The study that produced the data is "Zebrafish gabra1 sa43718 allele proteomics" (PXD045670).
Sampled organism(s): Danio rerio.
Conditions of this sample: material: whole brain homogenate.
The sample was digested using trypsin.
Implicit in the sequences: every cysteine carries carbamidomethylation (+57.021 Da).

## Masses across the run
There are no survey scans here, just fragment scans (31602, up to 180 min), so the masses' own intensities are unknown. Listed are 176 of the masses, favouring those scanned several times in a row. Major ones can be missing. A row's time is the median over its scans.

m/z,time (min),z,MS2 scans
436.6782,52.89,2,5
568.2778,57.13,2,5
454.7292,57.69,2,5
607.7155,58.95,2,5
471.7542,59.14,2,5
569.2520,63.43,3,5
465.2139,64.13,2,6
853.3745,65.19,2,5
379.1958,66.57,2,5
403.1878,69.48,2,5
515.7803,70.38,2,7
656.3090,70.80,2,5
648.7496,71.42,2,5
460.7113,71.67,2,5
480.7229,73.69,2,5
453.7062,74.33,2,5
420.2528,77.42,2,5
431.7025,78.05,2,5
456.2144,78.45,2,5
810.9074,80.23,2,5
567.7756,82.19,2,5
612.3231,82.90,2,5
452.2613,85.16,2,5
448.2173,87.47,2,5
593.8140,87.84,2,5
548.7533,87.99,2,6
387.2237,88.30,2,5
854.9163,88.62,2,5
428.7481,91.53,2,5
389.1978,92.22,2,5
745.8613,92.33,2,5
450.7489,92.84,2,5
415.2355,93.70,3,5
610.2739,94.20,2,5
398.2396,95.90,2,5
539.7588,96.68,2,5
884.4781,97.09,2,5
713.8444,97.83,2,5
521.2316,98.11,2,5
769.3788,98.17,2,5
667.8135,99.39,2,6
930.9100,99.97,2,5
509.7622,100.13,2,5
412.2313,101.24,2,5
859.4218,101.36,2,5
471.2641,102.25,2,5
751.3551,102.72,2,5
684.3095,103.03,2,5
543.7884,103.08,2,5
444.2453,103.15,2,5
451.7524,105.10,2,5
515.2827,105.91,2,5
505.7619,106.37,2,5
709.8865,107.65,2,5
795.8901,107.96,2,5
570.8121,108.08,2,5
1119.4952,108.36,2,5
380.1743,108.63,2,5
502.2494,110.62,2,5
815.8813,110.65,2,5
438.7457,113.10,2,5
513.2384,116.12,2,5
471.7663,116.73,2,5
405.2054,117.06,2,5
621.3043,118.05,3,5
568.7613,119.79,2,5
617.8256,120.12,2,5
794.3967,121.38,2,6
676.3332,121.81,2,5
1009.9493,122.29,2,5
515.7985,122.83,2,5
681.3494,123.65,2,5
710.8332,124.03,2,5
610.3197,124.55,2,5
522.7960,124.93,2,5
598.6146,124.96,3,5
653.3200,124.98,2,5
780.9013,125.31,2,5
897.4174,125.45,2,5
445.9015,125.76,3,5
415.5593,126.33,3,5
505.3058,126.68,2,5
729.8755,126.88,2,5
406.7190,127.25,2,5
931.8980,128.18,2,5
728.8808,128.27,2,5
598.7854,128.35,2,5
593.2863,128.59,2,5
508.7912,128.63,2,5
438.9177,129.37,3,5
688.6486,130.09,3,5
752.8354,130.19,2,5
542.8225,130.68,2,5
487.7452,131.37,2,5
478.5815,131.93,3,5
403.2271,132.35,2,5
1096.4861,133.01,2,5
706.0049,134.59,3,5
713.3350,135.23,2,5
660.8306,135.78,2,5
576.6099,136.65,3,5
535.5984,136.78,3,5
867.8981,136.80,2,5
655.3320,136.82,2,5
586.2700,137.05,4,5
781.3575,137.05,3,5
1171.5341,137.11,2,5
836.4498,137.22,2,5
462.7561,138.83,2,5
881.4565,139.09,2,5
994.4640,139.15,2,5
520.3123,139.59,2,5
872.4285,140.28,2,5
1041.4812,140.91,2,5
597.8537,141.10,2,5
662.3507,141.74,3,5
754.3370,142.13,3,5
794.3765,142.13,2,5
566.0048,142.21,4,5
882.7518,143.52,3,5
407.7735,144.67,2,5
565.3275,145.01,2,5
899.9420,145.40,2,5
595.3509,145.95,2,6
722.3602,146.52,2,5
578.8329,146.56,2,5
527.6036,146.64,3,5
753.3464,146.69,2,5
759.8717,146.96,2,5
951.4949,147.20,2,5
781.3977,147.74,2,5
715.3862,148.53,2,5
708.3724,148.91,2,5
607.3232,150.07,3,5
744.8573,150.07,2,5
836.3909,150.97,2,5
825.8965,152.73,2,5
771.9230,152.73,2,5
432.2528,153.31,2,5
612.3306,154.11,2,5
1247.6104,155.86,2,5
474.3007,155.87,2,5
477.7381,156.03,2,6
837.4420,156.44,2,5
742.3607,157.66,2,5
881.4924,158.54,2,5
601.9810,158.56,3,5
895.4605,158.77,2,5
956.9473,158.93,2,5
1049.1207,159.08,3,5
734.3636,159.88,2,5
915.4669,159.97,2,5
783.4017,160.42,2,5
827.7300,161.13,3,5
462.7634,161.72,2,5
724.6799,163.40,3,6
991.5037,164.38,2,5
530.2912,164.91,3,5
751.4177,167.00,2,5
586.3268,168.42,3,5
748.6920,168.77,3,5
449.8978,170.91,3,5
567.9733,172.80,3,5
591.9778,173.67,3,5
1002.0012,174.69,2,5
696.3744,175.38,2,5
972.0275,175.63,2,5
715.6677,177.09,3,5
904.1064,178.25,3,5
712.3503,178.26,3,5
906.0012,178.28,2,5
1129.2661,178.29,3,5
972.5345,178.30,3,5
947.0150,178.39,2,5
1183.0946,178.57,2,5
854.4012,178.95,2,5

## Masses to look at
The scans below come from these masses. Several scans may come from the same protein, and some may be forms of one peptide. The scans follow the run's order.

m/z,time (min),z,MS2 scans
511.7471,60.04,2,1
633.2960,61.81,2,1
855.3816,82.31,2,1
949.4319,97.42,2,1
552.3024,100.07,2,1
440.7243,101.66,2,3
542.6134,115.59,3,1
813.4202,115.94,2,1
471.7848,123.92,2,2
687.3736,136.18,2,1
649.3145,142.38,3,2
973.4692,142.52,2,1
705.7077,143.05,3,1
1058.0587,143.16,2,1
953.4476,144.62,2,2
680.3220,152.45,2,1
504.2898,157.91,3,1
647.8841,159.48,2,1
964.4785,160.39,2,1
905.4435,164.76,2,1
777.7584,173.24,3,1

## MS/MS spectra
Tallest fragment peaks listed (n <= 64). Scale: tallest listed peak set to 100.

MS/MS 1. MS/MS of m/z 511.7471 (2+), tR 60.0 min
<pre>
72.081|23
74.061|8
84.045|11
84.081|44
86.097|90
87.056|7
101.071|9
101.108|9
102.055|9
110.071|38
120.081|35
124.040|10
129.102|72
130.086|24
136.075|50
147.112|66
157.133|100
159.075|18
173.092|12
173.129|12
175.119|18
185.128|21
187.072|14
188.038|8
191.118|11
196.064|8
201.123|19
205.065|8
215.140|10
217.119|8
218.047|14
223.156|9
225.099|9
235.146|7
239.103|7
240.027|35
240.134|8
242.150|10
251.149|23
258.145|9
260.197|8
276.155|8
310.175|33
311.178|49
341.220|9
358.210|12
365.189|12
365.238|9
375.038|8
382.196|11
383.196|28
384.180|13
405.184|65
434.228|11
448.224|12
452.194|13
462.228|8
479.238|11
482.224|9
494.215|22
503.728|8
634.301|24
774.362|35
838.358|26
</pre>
Proposed sequence: ALGM(ox)AEGTEK
Probability: 99%
From: E3 ubiquitin-protein ligase HUWE1 (huwe1, A0A8M9Q812)
Explained peaks: 157.133 a2+, 86.097 immonium L/I, 129.102 y1-H2O+, 147.112 y1+, 84.081 immonium K-NH3, 774.362 y8-CH4SO+, 838.358 y8+, 130.086 y1-NH3+, 634.301 y6+, 185.128 b2+, 434.228 y4+, 84.045 immonium E-H2O, 242.150 b3+, 258.145 y2-H2O+, 102.055 immonium E, 101.108 immonium K, 74.061 immonium T, 276.155 y2+

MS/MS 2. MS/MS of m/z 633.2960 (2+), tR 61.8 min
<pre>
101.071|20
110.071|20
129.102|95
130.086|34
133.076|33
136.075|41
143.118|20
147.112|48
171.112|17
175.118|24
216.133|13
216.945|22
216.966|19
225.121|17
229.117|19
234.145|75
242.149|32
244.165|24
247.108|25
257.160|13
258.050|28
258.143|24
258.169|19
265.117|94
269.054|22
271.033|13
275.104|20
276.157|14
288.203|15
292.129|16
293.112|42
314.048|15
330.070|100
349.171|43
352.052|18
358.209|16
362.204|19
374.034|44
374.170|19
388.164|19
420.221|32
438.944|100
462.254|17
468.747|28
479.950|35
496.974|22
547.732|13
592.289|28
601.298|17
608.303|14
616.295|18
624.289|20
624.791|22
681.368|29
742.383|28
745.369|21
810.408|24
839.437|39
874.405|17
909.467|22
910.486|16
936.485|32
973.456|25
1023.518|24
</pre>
Proposed sequence: EYVEHM(ox)VSQK
Probability: 99%
From: DnaJ homolog subfamily C member 8 (dnajc8, Q1ED27)
Explained peaks: 129.102 y1-H2O+, 265.117 a2+, 147.112 y1+, 293.112 b2+, 136.075 immonium Y, 130.086 y1-NH3+, 681.368 y6-CH4SO+, 810.408 y7-CH4SO+, 258.143 y2-NH3+, 624.791 precursor-H2O++ isotope, 745.369 y6+, 110.071 immonium H, 101.071 immonium Q, 624.289 precursor-H2O++, 275.104 b2-H2O+, 362.204 y3+, 374.170 b3-H2O+, 874.405 y7+, 608.303 y5+, 257.160 y2-H2O+

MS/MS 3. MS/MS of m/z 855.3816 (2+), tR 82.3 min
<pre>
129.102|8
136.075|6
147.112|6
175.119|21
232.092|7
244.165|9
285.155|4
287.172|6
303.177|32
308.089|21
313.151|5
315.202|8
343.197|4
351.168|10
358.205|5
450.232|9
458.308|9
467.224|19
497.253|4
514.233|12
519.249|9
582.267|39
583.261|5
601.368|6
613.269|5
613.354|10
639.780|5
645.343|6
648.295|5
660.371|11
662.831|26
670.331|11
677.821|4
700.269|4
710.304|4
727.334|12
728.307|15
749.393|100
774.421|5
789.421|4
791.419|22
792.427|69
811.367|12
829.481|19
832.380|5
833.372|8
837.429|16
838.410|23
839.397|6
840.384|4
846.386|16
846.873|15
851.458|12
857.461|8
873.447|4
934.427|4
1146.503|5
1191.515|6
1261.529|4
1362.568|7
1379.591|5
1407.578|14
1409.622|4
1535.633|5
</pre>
Proposed sequence: SGSVTDTEREESEQR
Probability: 99%
From: E3 ubiquitin-protein ligase HUWE1 (huwe1, A0A8M9Q812)
Explained peaks: 582.267 y9++, 303.177 y2+, 175.119 y1+, 467.224 b9++, 846.386 precursor-H2O++, 846.873 precursor-NH3++, 1407.578 b13+, 519.249 y4+, 232.092 b3+, 1362.568 y11-NH3+, 1191.515 b11+, 1146.503 y9-NH3+, 313.151 b4-H2O+, 1535.633 b14+, 648.295 b7+, 1379.591 y11+, 639.780 b12++, 1261.529 b12-NH3+

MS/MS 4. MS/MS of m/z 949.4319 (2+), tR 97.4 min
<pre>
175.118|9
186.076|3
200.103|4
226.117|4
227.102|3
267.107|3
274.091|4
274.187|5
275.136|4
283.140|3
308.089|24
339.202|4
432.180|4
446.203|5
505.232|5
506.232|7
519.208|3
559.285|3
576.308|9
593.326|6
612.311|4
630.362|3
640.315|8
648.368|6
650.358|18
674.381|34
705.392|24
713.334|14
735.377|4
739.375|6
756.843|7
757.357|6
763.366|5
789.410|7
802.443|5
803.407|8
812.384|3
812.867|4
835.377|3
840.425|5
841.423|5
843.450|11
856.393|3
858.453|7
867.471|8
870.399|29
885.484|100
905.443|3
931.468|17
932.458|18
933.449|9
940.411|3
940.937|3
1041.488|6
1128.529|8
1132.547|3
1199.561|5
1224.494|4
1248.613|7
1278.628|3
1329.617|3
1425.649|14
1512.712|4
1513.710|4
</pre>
Proposed sequence: ADAQSPEASHDDPSITTR
Probability: 99%
From: E3 ubiquitin-protein ligase HUWE1 (huwe1, A0A8M9Q812)
Explained peaks: 674.381 y6+, 713.334 y13++, 1425.649 y13+, 175.118 y1+, 1128.529 y10+, 756.843 y14++, 789.410 y7+, 1041.488 y9+, 1199.561 y11+, 1224.494 b12+, 1513.710 y14+ isotope, 1512.712 y14+, 940.411 precursor-H2O++, 856.393 y16++

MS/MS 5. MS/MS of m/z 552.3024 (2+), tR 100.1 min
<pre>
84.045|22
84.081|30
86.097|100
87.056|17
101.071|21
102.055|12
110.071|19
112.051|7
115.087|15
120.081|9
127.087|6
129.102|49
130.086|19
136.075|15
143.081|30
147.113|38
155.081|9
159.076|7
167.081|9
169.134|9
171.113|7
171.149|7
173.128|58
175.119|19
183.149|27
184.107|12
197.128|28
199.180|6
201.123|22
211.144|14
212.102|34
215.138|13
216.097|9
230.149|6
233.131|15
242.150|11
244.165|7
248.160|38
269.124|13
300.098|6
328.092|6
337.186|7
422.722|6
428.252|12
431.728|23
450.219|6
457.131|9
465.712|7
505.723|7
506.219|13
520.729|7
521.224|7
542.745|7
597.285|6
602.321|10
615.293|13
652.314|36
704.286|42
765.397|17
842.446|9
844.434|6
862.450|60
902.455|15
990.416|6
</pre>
Proposed sequence: AAVPLTTSDTK
Probability: 99%
From: E3 ubiquitin-protein ligase HUWE1 (huwe1, A0A8M9Q812)
Explained peaks: 86.097 immonium L/I, 862.450 y8+, 129.102 y1-H2O+, 147.113 y1+, 248.160 y2+, 652.314 y6+, 84.081 immonium K-NH3, 143.081 b2+, 431.728 y8++, 130.086 y1-NH3+, 765.397 y7+, 115.087 a2+, 615.293 internal-PLTTSD, 242.150 b3+, 844.434 y8-H2O+, 450.219 y4+, 422.722 y8-H2O++, 230.149 y2-H2O+

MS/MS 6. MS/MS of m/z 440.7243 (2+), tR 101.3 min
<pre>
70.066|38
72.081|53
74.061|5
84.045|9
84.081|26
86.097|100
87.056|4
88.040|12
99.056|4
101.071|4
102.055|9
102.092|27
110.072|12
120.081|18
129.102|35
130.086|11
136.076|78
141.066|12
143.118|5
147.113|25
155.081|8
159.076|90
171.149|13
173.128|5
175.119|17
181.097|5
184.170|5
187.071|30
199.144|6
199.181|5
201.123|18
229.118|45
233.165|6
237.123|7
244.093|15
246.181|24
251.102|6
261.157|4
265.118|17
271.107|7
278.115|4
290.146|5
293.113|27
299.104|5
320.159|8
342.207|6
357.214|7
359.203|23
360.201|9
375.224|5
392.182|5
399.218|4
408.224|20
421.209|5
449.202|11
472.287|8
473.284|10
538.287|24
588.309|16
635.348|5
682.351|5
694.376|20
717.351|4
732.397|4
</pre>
Proposed sequence: DAGVYEVK
Probability: 99%
From: Myomesin 1A (skelemin) (myom1a, A0A8M1NUG4)
Explained peaks: 159.076 a2+, 136.076 immonium Y, 72.081 immonium V, 129.102 y1-H2O+, 187.071 b2+, 84.081 immonium K-NH3, 147.113 y1+, 538.287 y4+, 246.181 y2+, 694.376 y6+, 244.093 b3+, 88.040 a1+, 449.202 internal-GVYE, 130.086 y1-NH3+, 84.045 immonium E-H2O, 102.055 immonium E, 320.159 internal-GVY, 357.214 y3-H2O+, 392.182 internal-VYE, 375.224 y3+

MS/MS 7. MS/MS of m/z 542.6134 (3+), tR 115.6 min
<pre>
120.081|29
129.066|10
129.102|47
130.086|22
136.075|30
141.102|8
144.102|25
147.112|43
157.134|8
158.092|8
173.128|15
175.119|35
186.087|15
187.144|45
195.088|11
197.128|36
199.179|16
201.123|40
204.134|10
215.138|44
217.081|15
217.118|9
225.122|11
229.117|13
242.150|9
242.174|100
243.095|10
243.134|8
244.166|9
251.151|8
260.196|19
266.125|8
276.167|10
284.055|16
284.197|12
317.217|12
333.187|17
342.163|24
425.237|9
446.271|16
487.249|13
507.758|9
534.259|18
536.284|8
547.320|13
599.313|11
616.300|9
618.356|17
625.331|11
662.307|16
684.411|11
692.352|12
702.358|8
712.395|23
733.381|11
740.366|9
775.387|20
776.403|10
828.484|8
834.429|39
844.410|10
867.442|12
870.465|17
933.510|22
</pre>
Proposed sequence: ELANAGHVTDATLSAR
Probability: 99%
From: E3 ubiquitin-protein ligase HUWE1 (huwe1, A0A8M9Q812)
Explained peaks: 215.138 a2+, 834.429 y8+, 175.119 y1+, 333.187 y3+, 618.356 y6+, 446.271 y4+, 547.320 y5+, 692.352 y14++, 225.122 b2-H2O+, 733.381 y7+, 243.134 b2+, 266.125 internal-AGH, 158.092 y1-NH3+

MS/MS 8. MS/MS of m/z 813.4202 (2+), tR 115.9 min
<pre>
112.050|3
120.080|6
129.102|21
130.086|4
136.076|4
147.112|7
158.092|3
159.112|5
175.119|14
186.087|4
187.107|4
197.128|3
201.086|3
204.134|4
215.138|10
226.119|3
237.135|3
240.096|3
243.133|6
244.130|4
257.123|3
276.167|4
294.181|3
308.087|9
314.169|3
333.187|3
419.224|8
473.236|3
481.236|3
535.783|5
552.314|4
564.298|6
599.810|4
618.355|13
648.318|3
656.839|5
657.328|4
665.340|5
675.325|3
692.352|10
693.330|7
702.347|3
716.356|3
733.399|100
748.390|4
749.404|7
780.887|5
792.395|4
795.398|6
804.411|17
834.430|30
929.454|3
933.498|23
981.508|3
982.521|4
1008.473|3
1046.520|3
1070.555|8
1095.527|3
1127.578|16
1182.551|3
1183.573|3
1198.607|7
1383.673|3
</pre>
The same neutral mass as scan 7, in a different charge state and at about the same time. Shared peaks include scan 7's b2+, y1+, y3+, y6+, y8+ and y14++.
Proposed sequence: ELANAGHVTDATLSAR
Probability: 99%
From: E3 ubiquitin-protein ligase HUWE1 (huwe1, A0A8M9Q812)
Explained peaks: 834.430 y8+, 933.498 y9+, 804.411 precursor-H2O++, 1127.578 y11+, 175.119 y1+, 618.355 y6+, 215.138 a2+, 692.352 y14++, 1070.555 y10+, 693.330 b7+, 1198.607 y12+, 243.133 b2+, 564.298 y11++, 535.783 y10++, 656.839 y13++, 186.087 internal-AN, 599.810 y12++, 792.395 b8+, 1008.473 b10+, 158.092 y1-NH3+, 237.135 internal-HV, 333.187 y3+, 257.123 internal-ANA, 675.325 b7-H2O+, 648.318 y13-NH3++, 716.356 y7-NH3+, 481.236 b5-H2O+, 314.169 b3+

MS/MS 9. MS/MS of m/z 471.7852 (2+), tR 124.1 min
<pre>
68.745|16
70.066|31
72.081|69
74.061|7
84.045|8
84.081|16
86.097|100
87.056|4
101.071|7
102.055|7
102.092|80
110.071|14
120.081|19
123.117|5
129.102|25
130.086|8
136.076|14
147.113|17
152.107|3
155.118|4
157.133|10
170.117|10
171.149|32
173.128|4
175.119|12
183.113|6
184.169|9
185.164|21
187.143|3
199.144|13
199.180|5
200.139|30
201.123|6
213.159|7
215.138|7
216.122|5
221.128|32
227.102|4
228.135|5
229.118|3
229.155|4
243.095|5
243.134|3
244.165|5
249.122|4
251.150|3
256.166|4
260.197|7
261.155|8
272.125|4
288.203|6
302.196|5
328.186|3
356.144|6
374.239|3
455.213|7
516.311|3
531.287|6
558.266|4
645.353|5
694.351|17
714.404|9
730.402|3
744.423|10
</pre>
Proposed sequence: VLDVQQIK
Probability: 60%
Competing matches: VVVGDVLNK [20%]
From: 26S proteasome non-ATPase regulatory subunit 13 (psmd13, Q7ZU69), if the peptide is right
Explained peaks, assuming the first: 86.097 immonium L/I, 72.081 immonium V, 129.102 y1-H2O+, 185.164 a2+, 147.113 y1+, 84.081 immonium K-NH3, 130.086 y1-NH3+, 84.045 immonium Q-NH3, 101.071 immonium Q, 260.197 y2+, 213.159 b2+, 328.186 b3+, 730.402 y6+, 516.311 y4+

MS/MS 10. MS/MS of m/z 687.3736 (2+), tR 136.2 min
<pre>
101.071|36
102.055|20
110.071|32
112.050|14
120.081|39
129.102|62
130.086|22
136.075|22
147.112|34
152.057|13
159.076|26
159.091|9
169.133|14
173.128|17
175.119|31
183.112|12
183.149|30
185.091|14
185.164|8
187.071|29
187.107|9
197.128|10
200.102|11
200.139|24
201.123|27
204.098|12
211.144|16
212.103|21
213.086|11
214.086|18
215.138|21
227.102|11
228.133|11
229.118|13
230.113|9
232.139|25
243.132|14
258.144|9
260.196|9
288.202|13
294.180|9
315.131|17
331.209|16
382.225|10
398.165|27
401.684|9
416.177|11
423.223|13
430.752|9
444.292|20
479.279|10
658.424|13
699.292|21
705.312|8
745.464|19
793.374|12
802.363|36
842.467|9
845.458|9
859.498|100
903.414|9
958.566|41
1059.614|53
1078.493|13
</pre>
Proposed sequence: DAQTVNSTIIVGR
Probability: 99%
From: E3 ubiquitin-protein ligase HUWE1 (huwe1, A0A8M9Q812)
Explained peaks: 859.498 y8+, 1059.614 y10+, 958.566 y9+, 101.071 immonium Q, 175.119 y1+, 187.071 b2+, 398.165 b4-H2O+, 159.076 a2+, 232.139 y2+, 699.292 b7-NH3+, 444.292 y4+, 315.131 b3+, 331.209 y3+, 658.424 y6+, 416.177 b4+, 842.467 y8-NH3+

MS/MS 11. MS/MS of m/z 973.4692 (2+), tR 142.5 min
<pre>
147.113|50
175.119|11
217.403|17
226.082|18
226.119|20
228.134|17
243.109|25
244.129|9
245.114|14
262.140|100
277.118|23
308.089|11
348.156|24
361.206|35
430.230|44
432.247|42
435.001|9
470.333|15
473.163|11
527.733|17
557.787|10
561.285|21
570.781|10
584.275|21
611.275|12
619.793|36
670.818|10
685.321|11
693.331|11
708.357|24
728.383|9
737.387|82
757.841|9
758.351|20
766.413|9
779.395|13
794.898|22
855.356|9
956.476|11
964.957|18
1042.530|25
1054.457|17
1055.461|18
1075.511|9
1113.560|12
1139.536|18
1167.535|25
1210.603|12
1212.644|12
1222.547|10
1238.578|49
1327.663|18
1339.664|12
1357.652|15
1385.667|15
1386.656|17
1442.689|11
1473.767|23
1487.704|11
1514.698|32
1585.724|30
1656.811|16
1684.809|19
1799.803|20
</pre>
Proposed sequence: NQDDPERAQLAFEAVDK
Probability: 99%
From: DnaJ homolog subfamily C member 8 (dnajc8, Q1ED27)
Explained peaks: 262.140 y2+, 737.387 y13++, 147.113 y1+, 1238.578 b11+, 432.247 y4+, 619.793 b11++, 361.206 y3+, 1514.698 b13+, 1585.724 b14+, 243.109 b2+, 1167.535 b10+, 708.357 y6+, 348.156 internal-AFE, 1473.767 y13+, 277.118 internal-FE, 794.898 y14++, 584.275 b10++, 561.285 y5+, 1799.803 b16+, 1684.809 b15+, 964.957 precursor-NH3++, 226.082 b2-NH3+, 1055.461 b9+ isotope, 1054.457 b9+, 527.733 b9++, 1385.667 b12+, 1357.652 a12+, 245.114 y2-NH3+, 779.395 y7+, 611.275 b11-NH3++, 693.331 b12++, 473.163 b4+, 855.356 b7+, 244.129 y2-H2O+, 757.841 b13++, 728.383 y13-H2O++

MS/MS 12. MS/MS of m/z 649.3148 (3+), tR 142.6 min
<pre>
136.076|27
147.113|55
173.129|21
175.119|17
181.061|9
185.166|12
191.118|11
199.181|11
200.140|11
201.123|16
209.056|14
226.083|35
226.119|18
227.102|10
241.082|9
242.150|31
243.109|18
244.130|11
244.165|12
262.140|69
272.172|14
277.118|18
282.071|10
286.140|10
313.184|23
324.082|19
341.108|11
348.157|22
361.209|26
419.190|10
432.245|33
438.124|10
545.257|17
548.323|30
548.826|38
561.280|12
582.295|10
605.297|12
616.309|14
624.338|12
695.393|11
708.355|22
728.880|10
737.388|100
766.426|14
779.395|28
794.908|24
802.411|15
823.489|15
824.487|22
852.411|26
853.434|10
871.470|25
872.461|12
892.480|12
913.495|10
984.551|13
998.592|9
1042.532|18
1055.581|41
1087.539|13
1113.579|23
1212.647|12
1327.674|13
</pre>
Same neutral mass as scan 11, at another charge and at about the same time. Recurring here: that scan's y2+, y3+, y4+, y5+, y6+, y7+, y13++ and y14++.
Proposed sequence: NQDDPERAQLAFEAVDK
Probability: 99%
From: DnaJ homolog subfamily C member 8 (dnajc8, Q1ED27)
Explained peaks: 737.388 y13++, 262.140 y2+, 147.113 y1+, 226.083 b2-NH3+, 432.245 y4+, 779.395 y7+, 361.209 y3+, 852.411 y15++, 794.908 y14++, 313.184 internal-AQL, 348.157 internal-AFE, 708.355 y6+, 243.109 b2+, 892.480 y8+, 624.338 y11++, 561.280 y5+, 244.130 y2-H2O+, 341.108 b3-NH3+, 582.295 internal-PERAQ, 728.880 y13-NH3++, 419.190 internal-AFEA, 286.140 internal-AVD

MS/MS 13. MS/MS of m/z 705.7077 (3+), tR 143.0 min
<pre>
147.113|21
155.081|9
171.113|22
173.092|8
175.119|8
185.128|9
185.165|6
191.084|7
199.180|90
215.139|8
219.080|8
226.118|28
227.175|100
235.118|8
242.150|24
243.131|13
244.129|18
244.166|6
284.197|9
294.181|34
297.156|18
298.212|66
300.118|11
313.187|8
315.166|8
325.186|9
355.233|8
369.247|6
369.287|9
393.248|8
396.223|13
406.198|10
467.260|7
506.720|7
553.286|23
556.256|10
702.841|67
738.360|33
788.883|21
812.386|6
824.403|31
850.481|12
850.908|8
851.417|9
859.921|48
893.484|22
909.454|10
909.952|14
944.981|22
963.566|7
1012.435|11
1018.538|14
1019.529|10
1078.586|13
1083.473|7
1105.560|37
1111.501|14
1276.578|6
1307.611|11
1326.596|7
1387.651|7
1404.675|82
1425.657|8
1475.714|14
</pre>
Proposed sequence: LLAVAATAPSDSPNREEVFK
Probability: 99%
From: Vinculin (vclb, A0A0S2I7K2)
Explained peaks: 227.175 b2+, 199.180 a2+, 1404.675 y12+, 702.841 y12++, 298.212 b3+, 859.921 y16++, 1105.560 y9+, 294.181 y2+, 738.360 y13++, 824.403 y15++, 226.118 internal-AAT-H2O, 242.150 internal-AVA, 553.286 y9++, 944.981 y18++, 171.113 internal-AV, 788.883 y14++, 147.113 y1+, 244.129 internal-AAT, 909.952 y17++ isotope, 1475.714 y13+, 1018.538 y8+, 1307.611 y11+, 300.118 internal-PSD, 909.454 y17++, 185.128 internal-LA, 155.081 internal-AT-H2O, 851.417 y16-H2O++ isotope, 284.197 internal-LAV, 173.092 internal-AT, 313.187 internal-AVAA, 393.248 y3+, 355.233 internal-LAVA, 315.166 internal-AATA, 850.908 y16-H2O++, 1387.651 y12-NH3+

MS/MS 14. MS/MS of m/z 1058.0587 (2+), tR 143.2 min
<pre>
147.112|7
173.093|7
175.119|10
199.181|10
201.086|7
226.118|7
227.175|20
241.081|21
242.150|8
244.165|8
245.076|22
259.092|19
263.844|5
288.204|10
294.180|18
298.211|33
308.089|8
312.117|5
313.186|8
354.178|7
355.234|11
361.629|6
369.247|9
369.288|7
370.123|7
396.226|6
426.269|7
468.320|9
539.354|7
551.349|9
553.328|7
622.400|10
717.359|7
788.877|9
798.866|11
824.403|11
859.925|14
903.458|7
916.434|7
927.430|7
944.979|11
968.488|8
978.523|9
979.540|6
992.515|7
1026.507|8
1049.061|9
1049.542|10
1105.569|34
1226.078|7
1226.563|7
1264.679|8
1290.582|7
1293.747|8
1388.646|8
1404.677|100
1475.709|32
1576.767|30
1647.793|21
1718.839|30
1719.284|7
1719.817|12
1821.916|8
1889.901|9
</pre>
Same neutral mass as scan 13, in a different charge state and at about the same time. Recurring here: that scan's y2+, y9+, y12+, y13+, y14++, y15++, y16++ and y18++.
Proposed sequence: LLAVAATAPSDSPNREEVFK
Probability: 99%
From: Vinculin (vclb, A0A0S2I7K2)
Explained peaks: 1404.677 y12+, 1105.569 y9+, 298.211 b3+, 1475.709 y13+, 1576.767 y14+, 1718.839 y16+, 1647.793 y15+, 241.081 internal-EE-H2O, 227.175 b2+, 259.092 internal-EE, 294.180 y2+, 859.925 y16++, 355.234 internal-LAVA, 824.403 y15++, 944.979 y18++, 622.400 b7-H2O+, 199.181 a2+, 1049.542 precursor-NH3++, 788.877 y14++, 1049.061 precursor-H2O++, 468.320 b5+, 313.186 internal-AVAA, 1821.916 b18+, 242.150 internal-AVA, 992.515 y19-H2O++, 173.093 internal-AT, 903.458 y7-H2O+, 539.354 b6+, 1290.582 y11-NH3+, 147.112 y1+

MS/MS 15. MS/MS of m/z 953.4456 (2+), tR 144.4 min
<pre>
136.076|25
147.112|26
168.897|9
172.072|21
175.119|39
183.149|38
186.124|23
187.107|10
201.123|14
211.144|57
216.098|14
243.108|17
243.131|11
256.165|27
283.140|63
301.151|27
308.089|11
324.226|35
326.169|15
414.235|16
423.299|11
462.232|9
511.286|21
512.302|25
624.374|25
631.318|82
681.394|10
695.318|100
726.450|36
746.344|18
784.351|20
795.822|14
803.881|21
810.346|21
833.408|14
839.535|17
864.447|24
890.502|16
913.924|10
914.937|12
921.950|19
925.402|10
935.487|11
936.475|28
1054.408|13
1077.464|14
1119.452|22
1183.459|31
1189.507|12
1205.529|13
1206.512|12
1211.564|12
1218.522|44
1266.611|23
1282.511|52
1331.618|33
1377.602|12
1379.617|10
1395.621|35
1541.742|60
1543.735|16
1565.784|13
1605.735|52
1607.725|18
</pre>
Proposed sequence: DGKPIIVEEDDPEM(ox)FR
Probability: 99%
From: DnaJ homolog subfamily C member 8 (dnajc8, Q1ED27)
Explained peaks: 695.318 y5+, 631.318 y5-CH4SO+, 283.140 b3-H2O+, 1541.742 y13-CH4SO+, 1605.735 y13+, 1282.511 y10+, 1218.522 y10-CH4SO+, 175.119 y1+, 1395.621 y11+, 324.226 internal-PII, 1331.618 y11-CH4SO+, 1183.459 y9+, 301.151 b3+, 624.374 b6+, 1119.452 y9-CH4SO+, 511.286 b5+, 810.346 y6+, 784.351 b14-NH3++, 746.344 y12-NH3++, 1054.408 y8+, 1211.564 b11+, 1377.602 y11-H2O+, 423.299 internal-PIIV

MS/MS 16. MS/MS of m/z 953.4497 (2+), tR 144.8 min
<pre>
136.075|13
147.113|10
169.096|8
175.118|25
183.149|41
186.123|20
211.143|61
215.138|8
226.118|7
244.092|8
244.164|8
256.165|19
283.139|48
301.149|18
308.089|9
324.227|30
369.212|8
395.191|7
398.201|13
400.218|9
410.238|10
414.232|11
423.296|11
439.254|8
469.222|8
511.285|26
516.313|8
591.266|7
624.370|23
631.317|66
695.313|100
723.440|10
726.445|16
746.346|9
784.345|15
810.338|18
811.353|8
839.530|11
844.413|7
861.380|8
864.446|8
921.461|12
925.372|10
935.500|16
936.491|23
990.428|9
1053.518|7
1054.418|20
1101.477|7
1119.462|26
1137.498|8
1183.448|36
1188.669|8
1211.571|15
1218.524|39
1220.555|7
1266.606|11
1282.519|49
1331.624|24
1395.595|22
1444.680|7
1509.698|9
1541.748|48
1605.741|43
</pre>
The same precursor as scan 15 and at about the same time. Shared peaks include scan 15's y1+, y5+, y6+, y8+, y9+, y10+, y11+ and y13+.
Proposed sequence: DGKPIIVEEDDPEM(ox)FR
Probability: 99%
From: DnaJ homolog subfamily C member 8 (dnajc8, Q1ED27)
Explained peaks: 695.313 y5+, 631.317 y5-CH4SO+, 211.143 internal-PI, 1282.519 y10+, 1541.748 y13-CH4SO+, 283.139 b3-H2O+, 1605.741 y13+, 183.149 internal-PI-CO, 1218.524 y10-CH4SO+, 1183.448 y9+, 324.227 internal-PII, 1119.462 y9-CH4SO+, 511.285 b5+, 175.118 y1+, 624.370 b6+, 1395.595 y11+, 1054.418 y8+, 186.123 internal-GK, 301.149 b3+, 810.338 y6+, 784.345 b14-NH3++, 1211.571 b11+, 398.201 b4+, 423.296 internal-PIIV, 925.372 y7+, 723.440 b7+, 746.346 y12-NH3++, 469.222 y3+, 1444.680 y12-CH4SO+

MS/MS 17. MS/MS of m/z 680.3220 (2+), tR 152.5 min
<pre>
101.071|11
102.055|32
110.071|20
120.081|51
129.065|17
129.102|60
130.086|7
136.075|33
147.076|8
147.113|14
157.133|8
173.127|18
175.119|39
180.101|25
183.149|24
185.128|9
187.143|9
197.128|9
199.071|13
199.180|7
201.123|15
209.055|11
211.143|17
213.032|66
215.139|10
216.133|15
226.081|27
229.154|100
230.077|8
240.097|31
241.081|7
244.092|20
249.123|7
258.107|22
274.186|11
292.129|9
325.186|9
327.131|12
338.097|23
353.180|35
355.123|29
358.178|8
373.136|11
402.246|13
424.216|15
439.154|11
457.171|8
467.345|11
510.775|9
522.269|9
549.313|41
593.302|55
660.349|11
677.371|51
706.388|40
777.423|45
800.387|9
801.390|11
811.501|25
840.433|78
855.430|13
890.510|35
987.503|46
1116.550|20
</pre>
Proposed sequence: ENEFYQFQVR
Probability: 99%
From: Myomesin 1A (skelemin) (myom1a, A0A8M1NUG4)
Explained peaks: 840.433 y6+, 120.081 immonium F, 677.371 y5+, 987.503 y7+, 549.313 y4+, 175.119 y1+, 136.075 immonium Y, 102.055 a1+, 355.123 b3-H2O+, 226.081 b2-H2O+, 244.092 b2+, 1116.550 y8+, 402.246 y3+, 101.071 immonium Q, 373.136 b3+, 660.349 y5-NH3+, 274.186 y2+

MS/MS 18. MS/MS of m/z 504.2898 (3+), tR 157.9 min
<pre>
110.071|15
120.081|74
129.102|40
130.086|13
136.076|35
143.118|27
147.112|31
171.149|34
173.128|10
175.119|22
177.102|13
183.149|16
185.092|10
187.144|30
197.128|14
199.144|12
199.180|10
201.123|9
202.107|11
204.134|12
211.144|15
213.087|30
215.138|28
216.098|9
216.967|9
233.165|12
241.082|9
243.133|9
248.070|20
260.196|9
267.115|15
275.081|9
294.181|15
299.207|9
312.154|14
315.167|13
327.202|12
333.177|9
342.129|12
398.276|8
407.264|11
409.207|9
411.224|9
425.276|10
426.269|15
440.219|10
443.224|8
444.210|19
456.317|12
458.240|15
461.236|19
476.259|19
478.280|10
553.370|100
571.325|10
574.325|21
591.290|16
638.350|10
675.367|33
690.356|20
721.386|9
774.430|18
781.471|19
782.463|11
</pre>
Proposed sequence: VVGGLPDVVTIQEGK
Probability: 99%
From: Myomesin 1A (skelemin) (myom1a, A0A8M1NUG4)
Explained peaks: 129.102 y1-H2O+, 171.149 a2+, 675.367 y6+, 147.112 y1+, 574.325 y5+, 461.236 y4+, 444.210 y4-NH3+, 774.430 y7+, 426.269 b5+, 312.154 internal-PDV, 130.086 y1-NH3+, 315.167 y3-H2O+, 327.202 internal-VGGL, 204.134 y2+, 199.144 b2+, 638.350 b7+, 333.177 y3+, 411.224 internal-PDVV, 398.276 a5+, 443.224 y4-H2O+

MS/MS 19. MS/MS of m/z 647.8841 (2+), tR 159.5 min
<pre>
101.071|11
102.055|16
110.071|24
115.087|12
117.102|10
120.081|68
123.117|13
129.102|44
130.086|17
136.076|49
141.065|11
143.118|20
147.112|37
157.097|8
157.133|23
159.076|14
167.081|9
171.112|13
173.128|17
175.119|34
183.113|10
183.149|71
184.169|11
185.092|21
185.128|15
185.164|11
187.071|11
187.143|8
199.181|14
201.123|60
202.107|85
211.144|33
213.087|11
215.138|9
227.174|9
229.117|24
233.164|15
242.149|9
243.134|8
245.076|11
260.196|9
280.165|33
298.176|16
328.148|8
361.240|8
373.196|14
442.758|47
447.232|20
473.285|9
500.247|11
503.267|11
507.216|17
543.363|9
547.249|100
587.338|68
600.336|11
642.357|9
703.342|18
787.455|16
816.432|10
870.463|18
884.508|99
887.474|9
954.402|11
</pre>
Proposed sequence: LSPLPSIPETIK
Probability: 99%
From: E3 ubiquitin-protein ligase HUWE1 (huwe1, A0A8M9Q812)
Explained peaks: 884.508 y8+, 587.338 y5+, 201.123 b2+, 442.758 y8++, 129.102 y1-H2O+, 147.112 y1+, 280.165 b3-H2O+, 173.128 a2+, 130.086 y1-NH3+, 298.176 b3+, 787.455 y7+, 102.055 immonium E, 183.113 b2-H2O+, 260.196 y2+, 328.148 internal-PET, 361.240 y3+

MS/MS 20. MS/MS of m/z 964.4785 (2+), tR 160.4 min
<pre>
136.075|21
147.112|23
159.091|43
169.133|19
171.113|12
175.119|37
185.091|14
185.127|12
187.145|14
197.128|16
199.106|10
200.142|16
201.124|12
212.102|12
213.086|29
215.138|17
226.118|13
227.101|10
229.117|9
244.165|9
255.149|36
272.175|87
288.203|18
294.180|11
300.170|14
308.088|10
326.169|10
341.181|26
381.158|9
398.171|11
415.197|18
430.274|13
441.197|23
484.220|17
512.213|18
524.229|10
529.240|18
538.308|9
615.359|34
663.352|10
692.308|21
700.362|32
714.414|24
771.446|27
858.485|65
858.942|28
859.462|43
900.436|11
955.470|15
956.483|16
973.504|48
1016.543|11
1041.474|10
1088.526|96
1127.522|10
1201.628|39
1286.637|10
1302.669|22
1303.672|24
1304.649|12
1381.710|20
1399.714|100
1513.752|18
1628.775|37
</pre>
Proposed sequence: WIDNPTLDDSGVGQAAIR
Probability: 99%
From: Vinculin (vclb, A0A0S2I7K2)
Explained peaks: 1399.714 y14+, 1088.526 y11+, 272.175 a2+, 858.485 y9+, 973.504 y10+, 159.091 immonium W, 1201.628 y12+, 175.119 y1+, 1628.775 y16+, 615.359 y6+, 700.362 y14++, 771.446 y8+, 714.414 y7+, 1303.672 y13+ isotope, 1302.669 y13+, 1381.710 y14-H2O+, 288.203 y2+, 415.197 b3+, 1513.752 y15+, 529.240 b4+, 512.213 b4-NH3+, 215.138 internal-TL, 956.483 y10-NH3+, 197.128 internal-TL-H2O, 955.470 b8+, 187.145 internal-TL-CO, 300.170 b2+, 430.274 y4+, 212.102 internal-NP, 171.113 internal-PT-CO, 185.127 internal-AI, 201.124 internal-ID-CO, 199.106 internal-PT, 229.117 internal-ID

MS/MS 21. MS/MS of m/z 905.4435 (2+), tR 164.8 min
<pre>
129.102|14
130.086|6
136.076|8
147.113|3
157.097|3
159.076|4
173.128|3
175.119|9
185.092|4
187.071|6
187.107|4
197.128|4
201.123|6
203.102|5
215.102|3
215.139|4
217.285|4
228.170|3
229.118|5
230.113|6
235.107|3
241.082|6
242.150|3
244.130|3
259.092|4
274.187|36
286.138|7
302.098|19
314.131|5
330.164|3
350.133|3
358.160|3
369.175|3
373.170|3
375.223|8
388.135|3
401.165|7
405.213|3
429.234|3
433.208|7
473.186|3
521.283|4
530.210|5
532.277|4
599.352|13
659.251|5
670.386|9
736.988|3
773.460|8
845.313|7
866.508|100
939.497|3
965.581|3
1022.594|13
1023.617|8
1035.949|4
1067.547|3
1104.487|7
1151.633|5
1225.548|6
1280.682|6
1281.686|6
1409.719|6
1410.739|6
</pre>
Proposed sequence: DADVEEEGVPVAPLDVR
Probability: 99%
From: Myomesin 1A (skelemin) (myom1a, A0A8M1NUG4)
Explained peaks: 866.508 y8+, 274.187 y2+, 302.098 b3+, 129.102 internal-GV-CO, 1022.594 y10+, 599.352 y5+, 175.119 y1+, 670.386 y6+, 286.138 internal-ADV, 845.313 b8+, 401.165 b4+, 1281.686 y12+ isotope, 201.123 internal-VE-CO, 1409.719 y13+, 187.071 b2+, 241.082 internal-EE-H2O, 1280.682 y12+, 659.251 b6+, 229.118 internal-VE, 1151.633 y11+, 530.210 b5+, 259.092 internal-EE, 159.076 a2+, 197.128 internal-VP, 187.107 internal-DV-CO, 965.581 y9+, 373.170 a4+, 388.135 internal-EEE, 157.097 internal-GV, 215.102 internal-DV, 358.160 internal-VEE, 473.186 internal-DVEE

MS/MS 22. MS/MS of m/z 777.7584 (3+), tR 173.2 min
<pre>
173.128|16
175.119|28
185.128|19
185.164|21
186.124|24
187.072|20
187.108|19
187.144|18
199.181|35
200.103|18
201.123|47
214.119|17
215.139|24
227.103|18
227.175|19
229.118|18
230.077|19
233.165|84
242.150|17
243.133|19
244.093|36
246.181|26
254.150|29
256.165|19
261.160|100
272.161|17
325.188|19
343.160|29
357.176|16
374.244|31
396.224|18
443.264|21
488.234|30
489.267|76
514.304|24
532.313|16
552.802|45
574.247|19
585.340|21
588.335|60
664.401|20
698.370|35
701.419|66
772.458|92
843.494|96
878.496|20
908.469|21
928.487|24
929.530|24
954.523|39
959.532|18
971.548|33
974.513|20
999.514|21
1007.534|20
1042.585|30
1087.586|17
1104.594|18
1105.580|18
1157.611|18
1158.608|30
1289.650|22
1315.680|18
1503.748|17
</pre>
Proposed sequence: LFLASLAAAGTGTDAQAALVNEVK
Probability: 99%
From: E3 ubiquitin-protein ligase HUWE1 (huwe1, A0A8M9Q812)
Explained peaks: 261.160 b2+, 843.494 y8+, 772.458 y7+, 233.165 a2+, 489.267 y4+, 701.419 y6+, 588.335 y5+, 201.123 internal-SL, 954.523 y9-NH3+, 244.093 internal-NE, 971.548 y9+, 374.244 b3+, 1042.585 y10+, 343.160 internal-VNE, 254.150 internal-LAS-H2O, 246.181 y2+, 186.124 internal-VN-CO, 514.304 b5-H2O+, 187.072 internal-DA, 185.128 internal-LA, 256.165 internal-LAA, 1315.680 y13+, 229.118 internal-EV, 1157.611 y11+, 200.103 internal-AQ, 272.161 internal-LAS, 214.119 internal-VN, 173.128 internal-SL-CO, 532.313 b5+

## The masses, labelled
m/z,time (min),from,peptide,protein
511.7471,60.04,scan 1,ALGM(ox)AEGTEK,huwe1
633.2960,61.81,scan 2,EYVEHM(ox)VSQK,dnajc8
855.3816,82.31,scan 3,SGSVTDTEREESEQR,huwe1
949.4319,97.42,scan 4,ADAQSPEASHDDPSITTR,huwe1
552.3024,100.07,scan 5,AAVPLTTSDTK,huwe1
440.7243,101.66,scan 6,DAGVYEVK,myom1a
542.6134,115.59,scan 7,ELANAGHVTDATLSAR,huwe1
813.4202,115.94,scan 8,ELANAGHVTDATLSAR,huwe1
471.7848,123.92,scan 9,VLDVQQIK (uncertain),"psmd13, if the peptide is right"
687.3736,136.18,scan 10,DAQTVNSTIIVGR,huwe1
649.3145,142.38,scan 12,NQDDPERAQLAFEAVDK,dnajc8
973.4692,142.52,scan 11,NQDDPERAQLAFEAVDK,dnajc8
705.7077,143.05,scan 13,LLAVAATAPSDSPNREEVFK,vclb
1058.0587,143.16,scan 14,LLAVAATAPSDSPNREEVFK,vclb
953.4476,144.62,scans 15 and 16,DGKPIIVEEDDPEM(ox)FR,dnajc8
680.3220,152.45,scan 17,ENEFYQFQVR,myom1a
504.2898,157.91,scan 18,VVGGLPDVVTIQEGK,myom1a
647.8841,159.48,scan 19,LSPLPSIPETIK,huwe1
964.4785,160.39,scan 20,WIDNPTLDDSGVGQAAIR,vclb
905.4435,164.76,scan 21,DADVEEEGVPVAPLDVR,myom1a
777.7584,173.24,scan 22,LFLASLAAAGTGTDAQAALVNEVK,huwe1

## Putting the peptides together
- Scans 1, 3, 4, 5, 7, 8, 10, 19 and 22: 8 peptides of E3 ubiquitin-protein ligase HUWE1 (huwe1, A0A8M9Q812). These scans cover residues 906-921, 1570-1580, 1766-1780, 2015-2026, 2221-2244, 2250-2259, 2443-2455 and 3809-3826 of its 4569 residues.
- Scans 2, 11, 12, 15 and 16: 3 peptides of DnaJ homolog subfamily C member 8 (dnajc8, Q1ED27). These scans cover residues 80-96, 119-128 and 135-150 of its 244 residues.
- Scans 6, 17, 18 and 21: 4 peptides of Myomesin 1A (skelemin) (myom1a, A0A8M1NUG4). These scans cover residues 381-397, 787-796, 1231-1238 and 1383-1397 of its 1483 residues.
- Scans 13, 14 and 20: 2 peptides of Vinculin (vclb, A0A0S2I7K2). These scans cover residues 503-520 and 608-627 of its 1066 residues.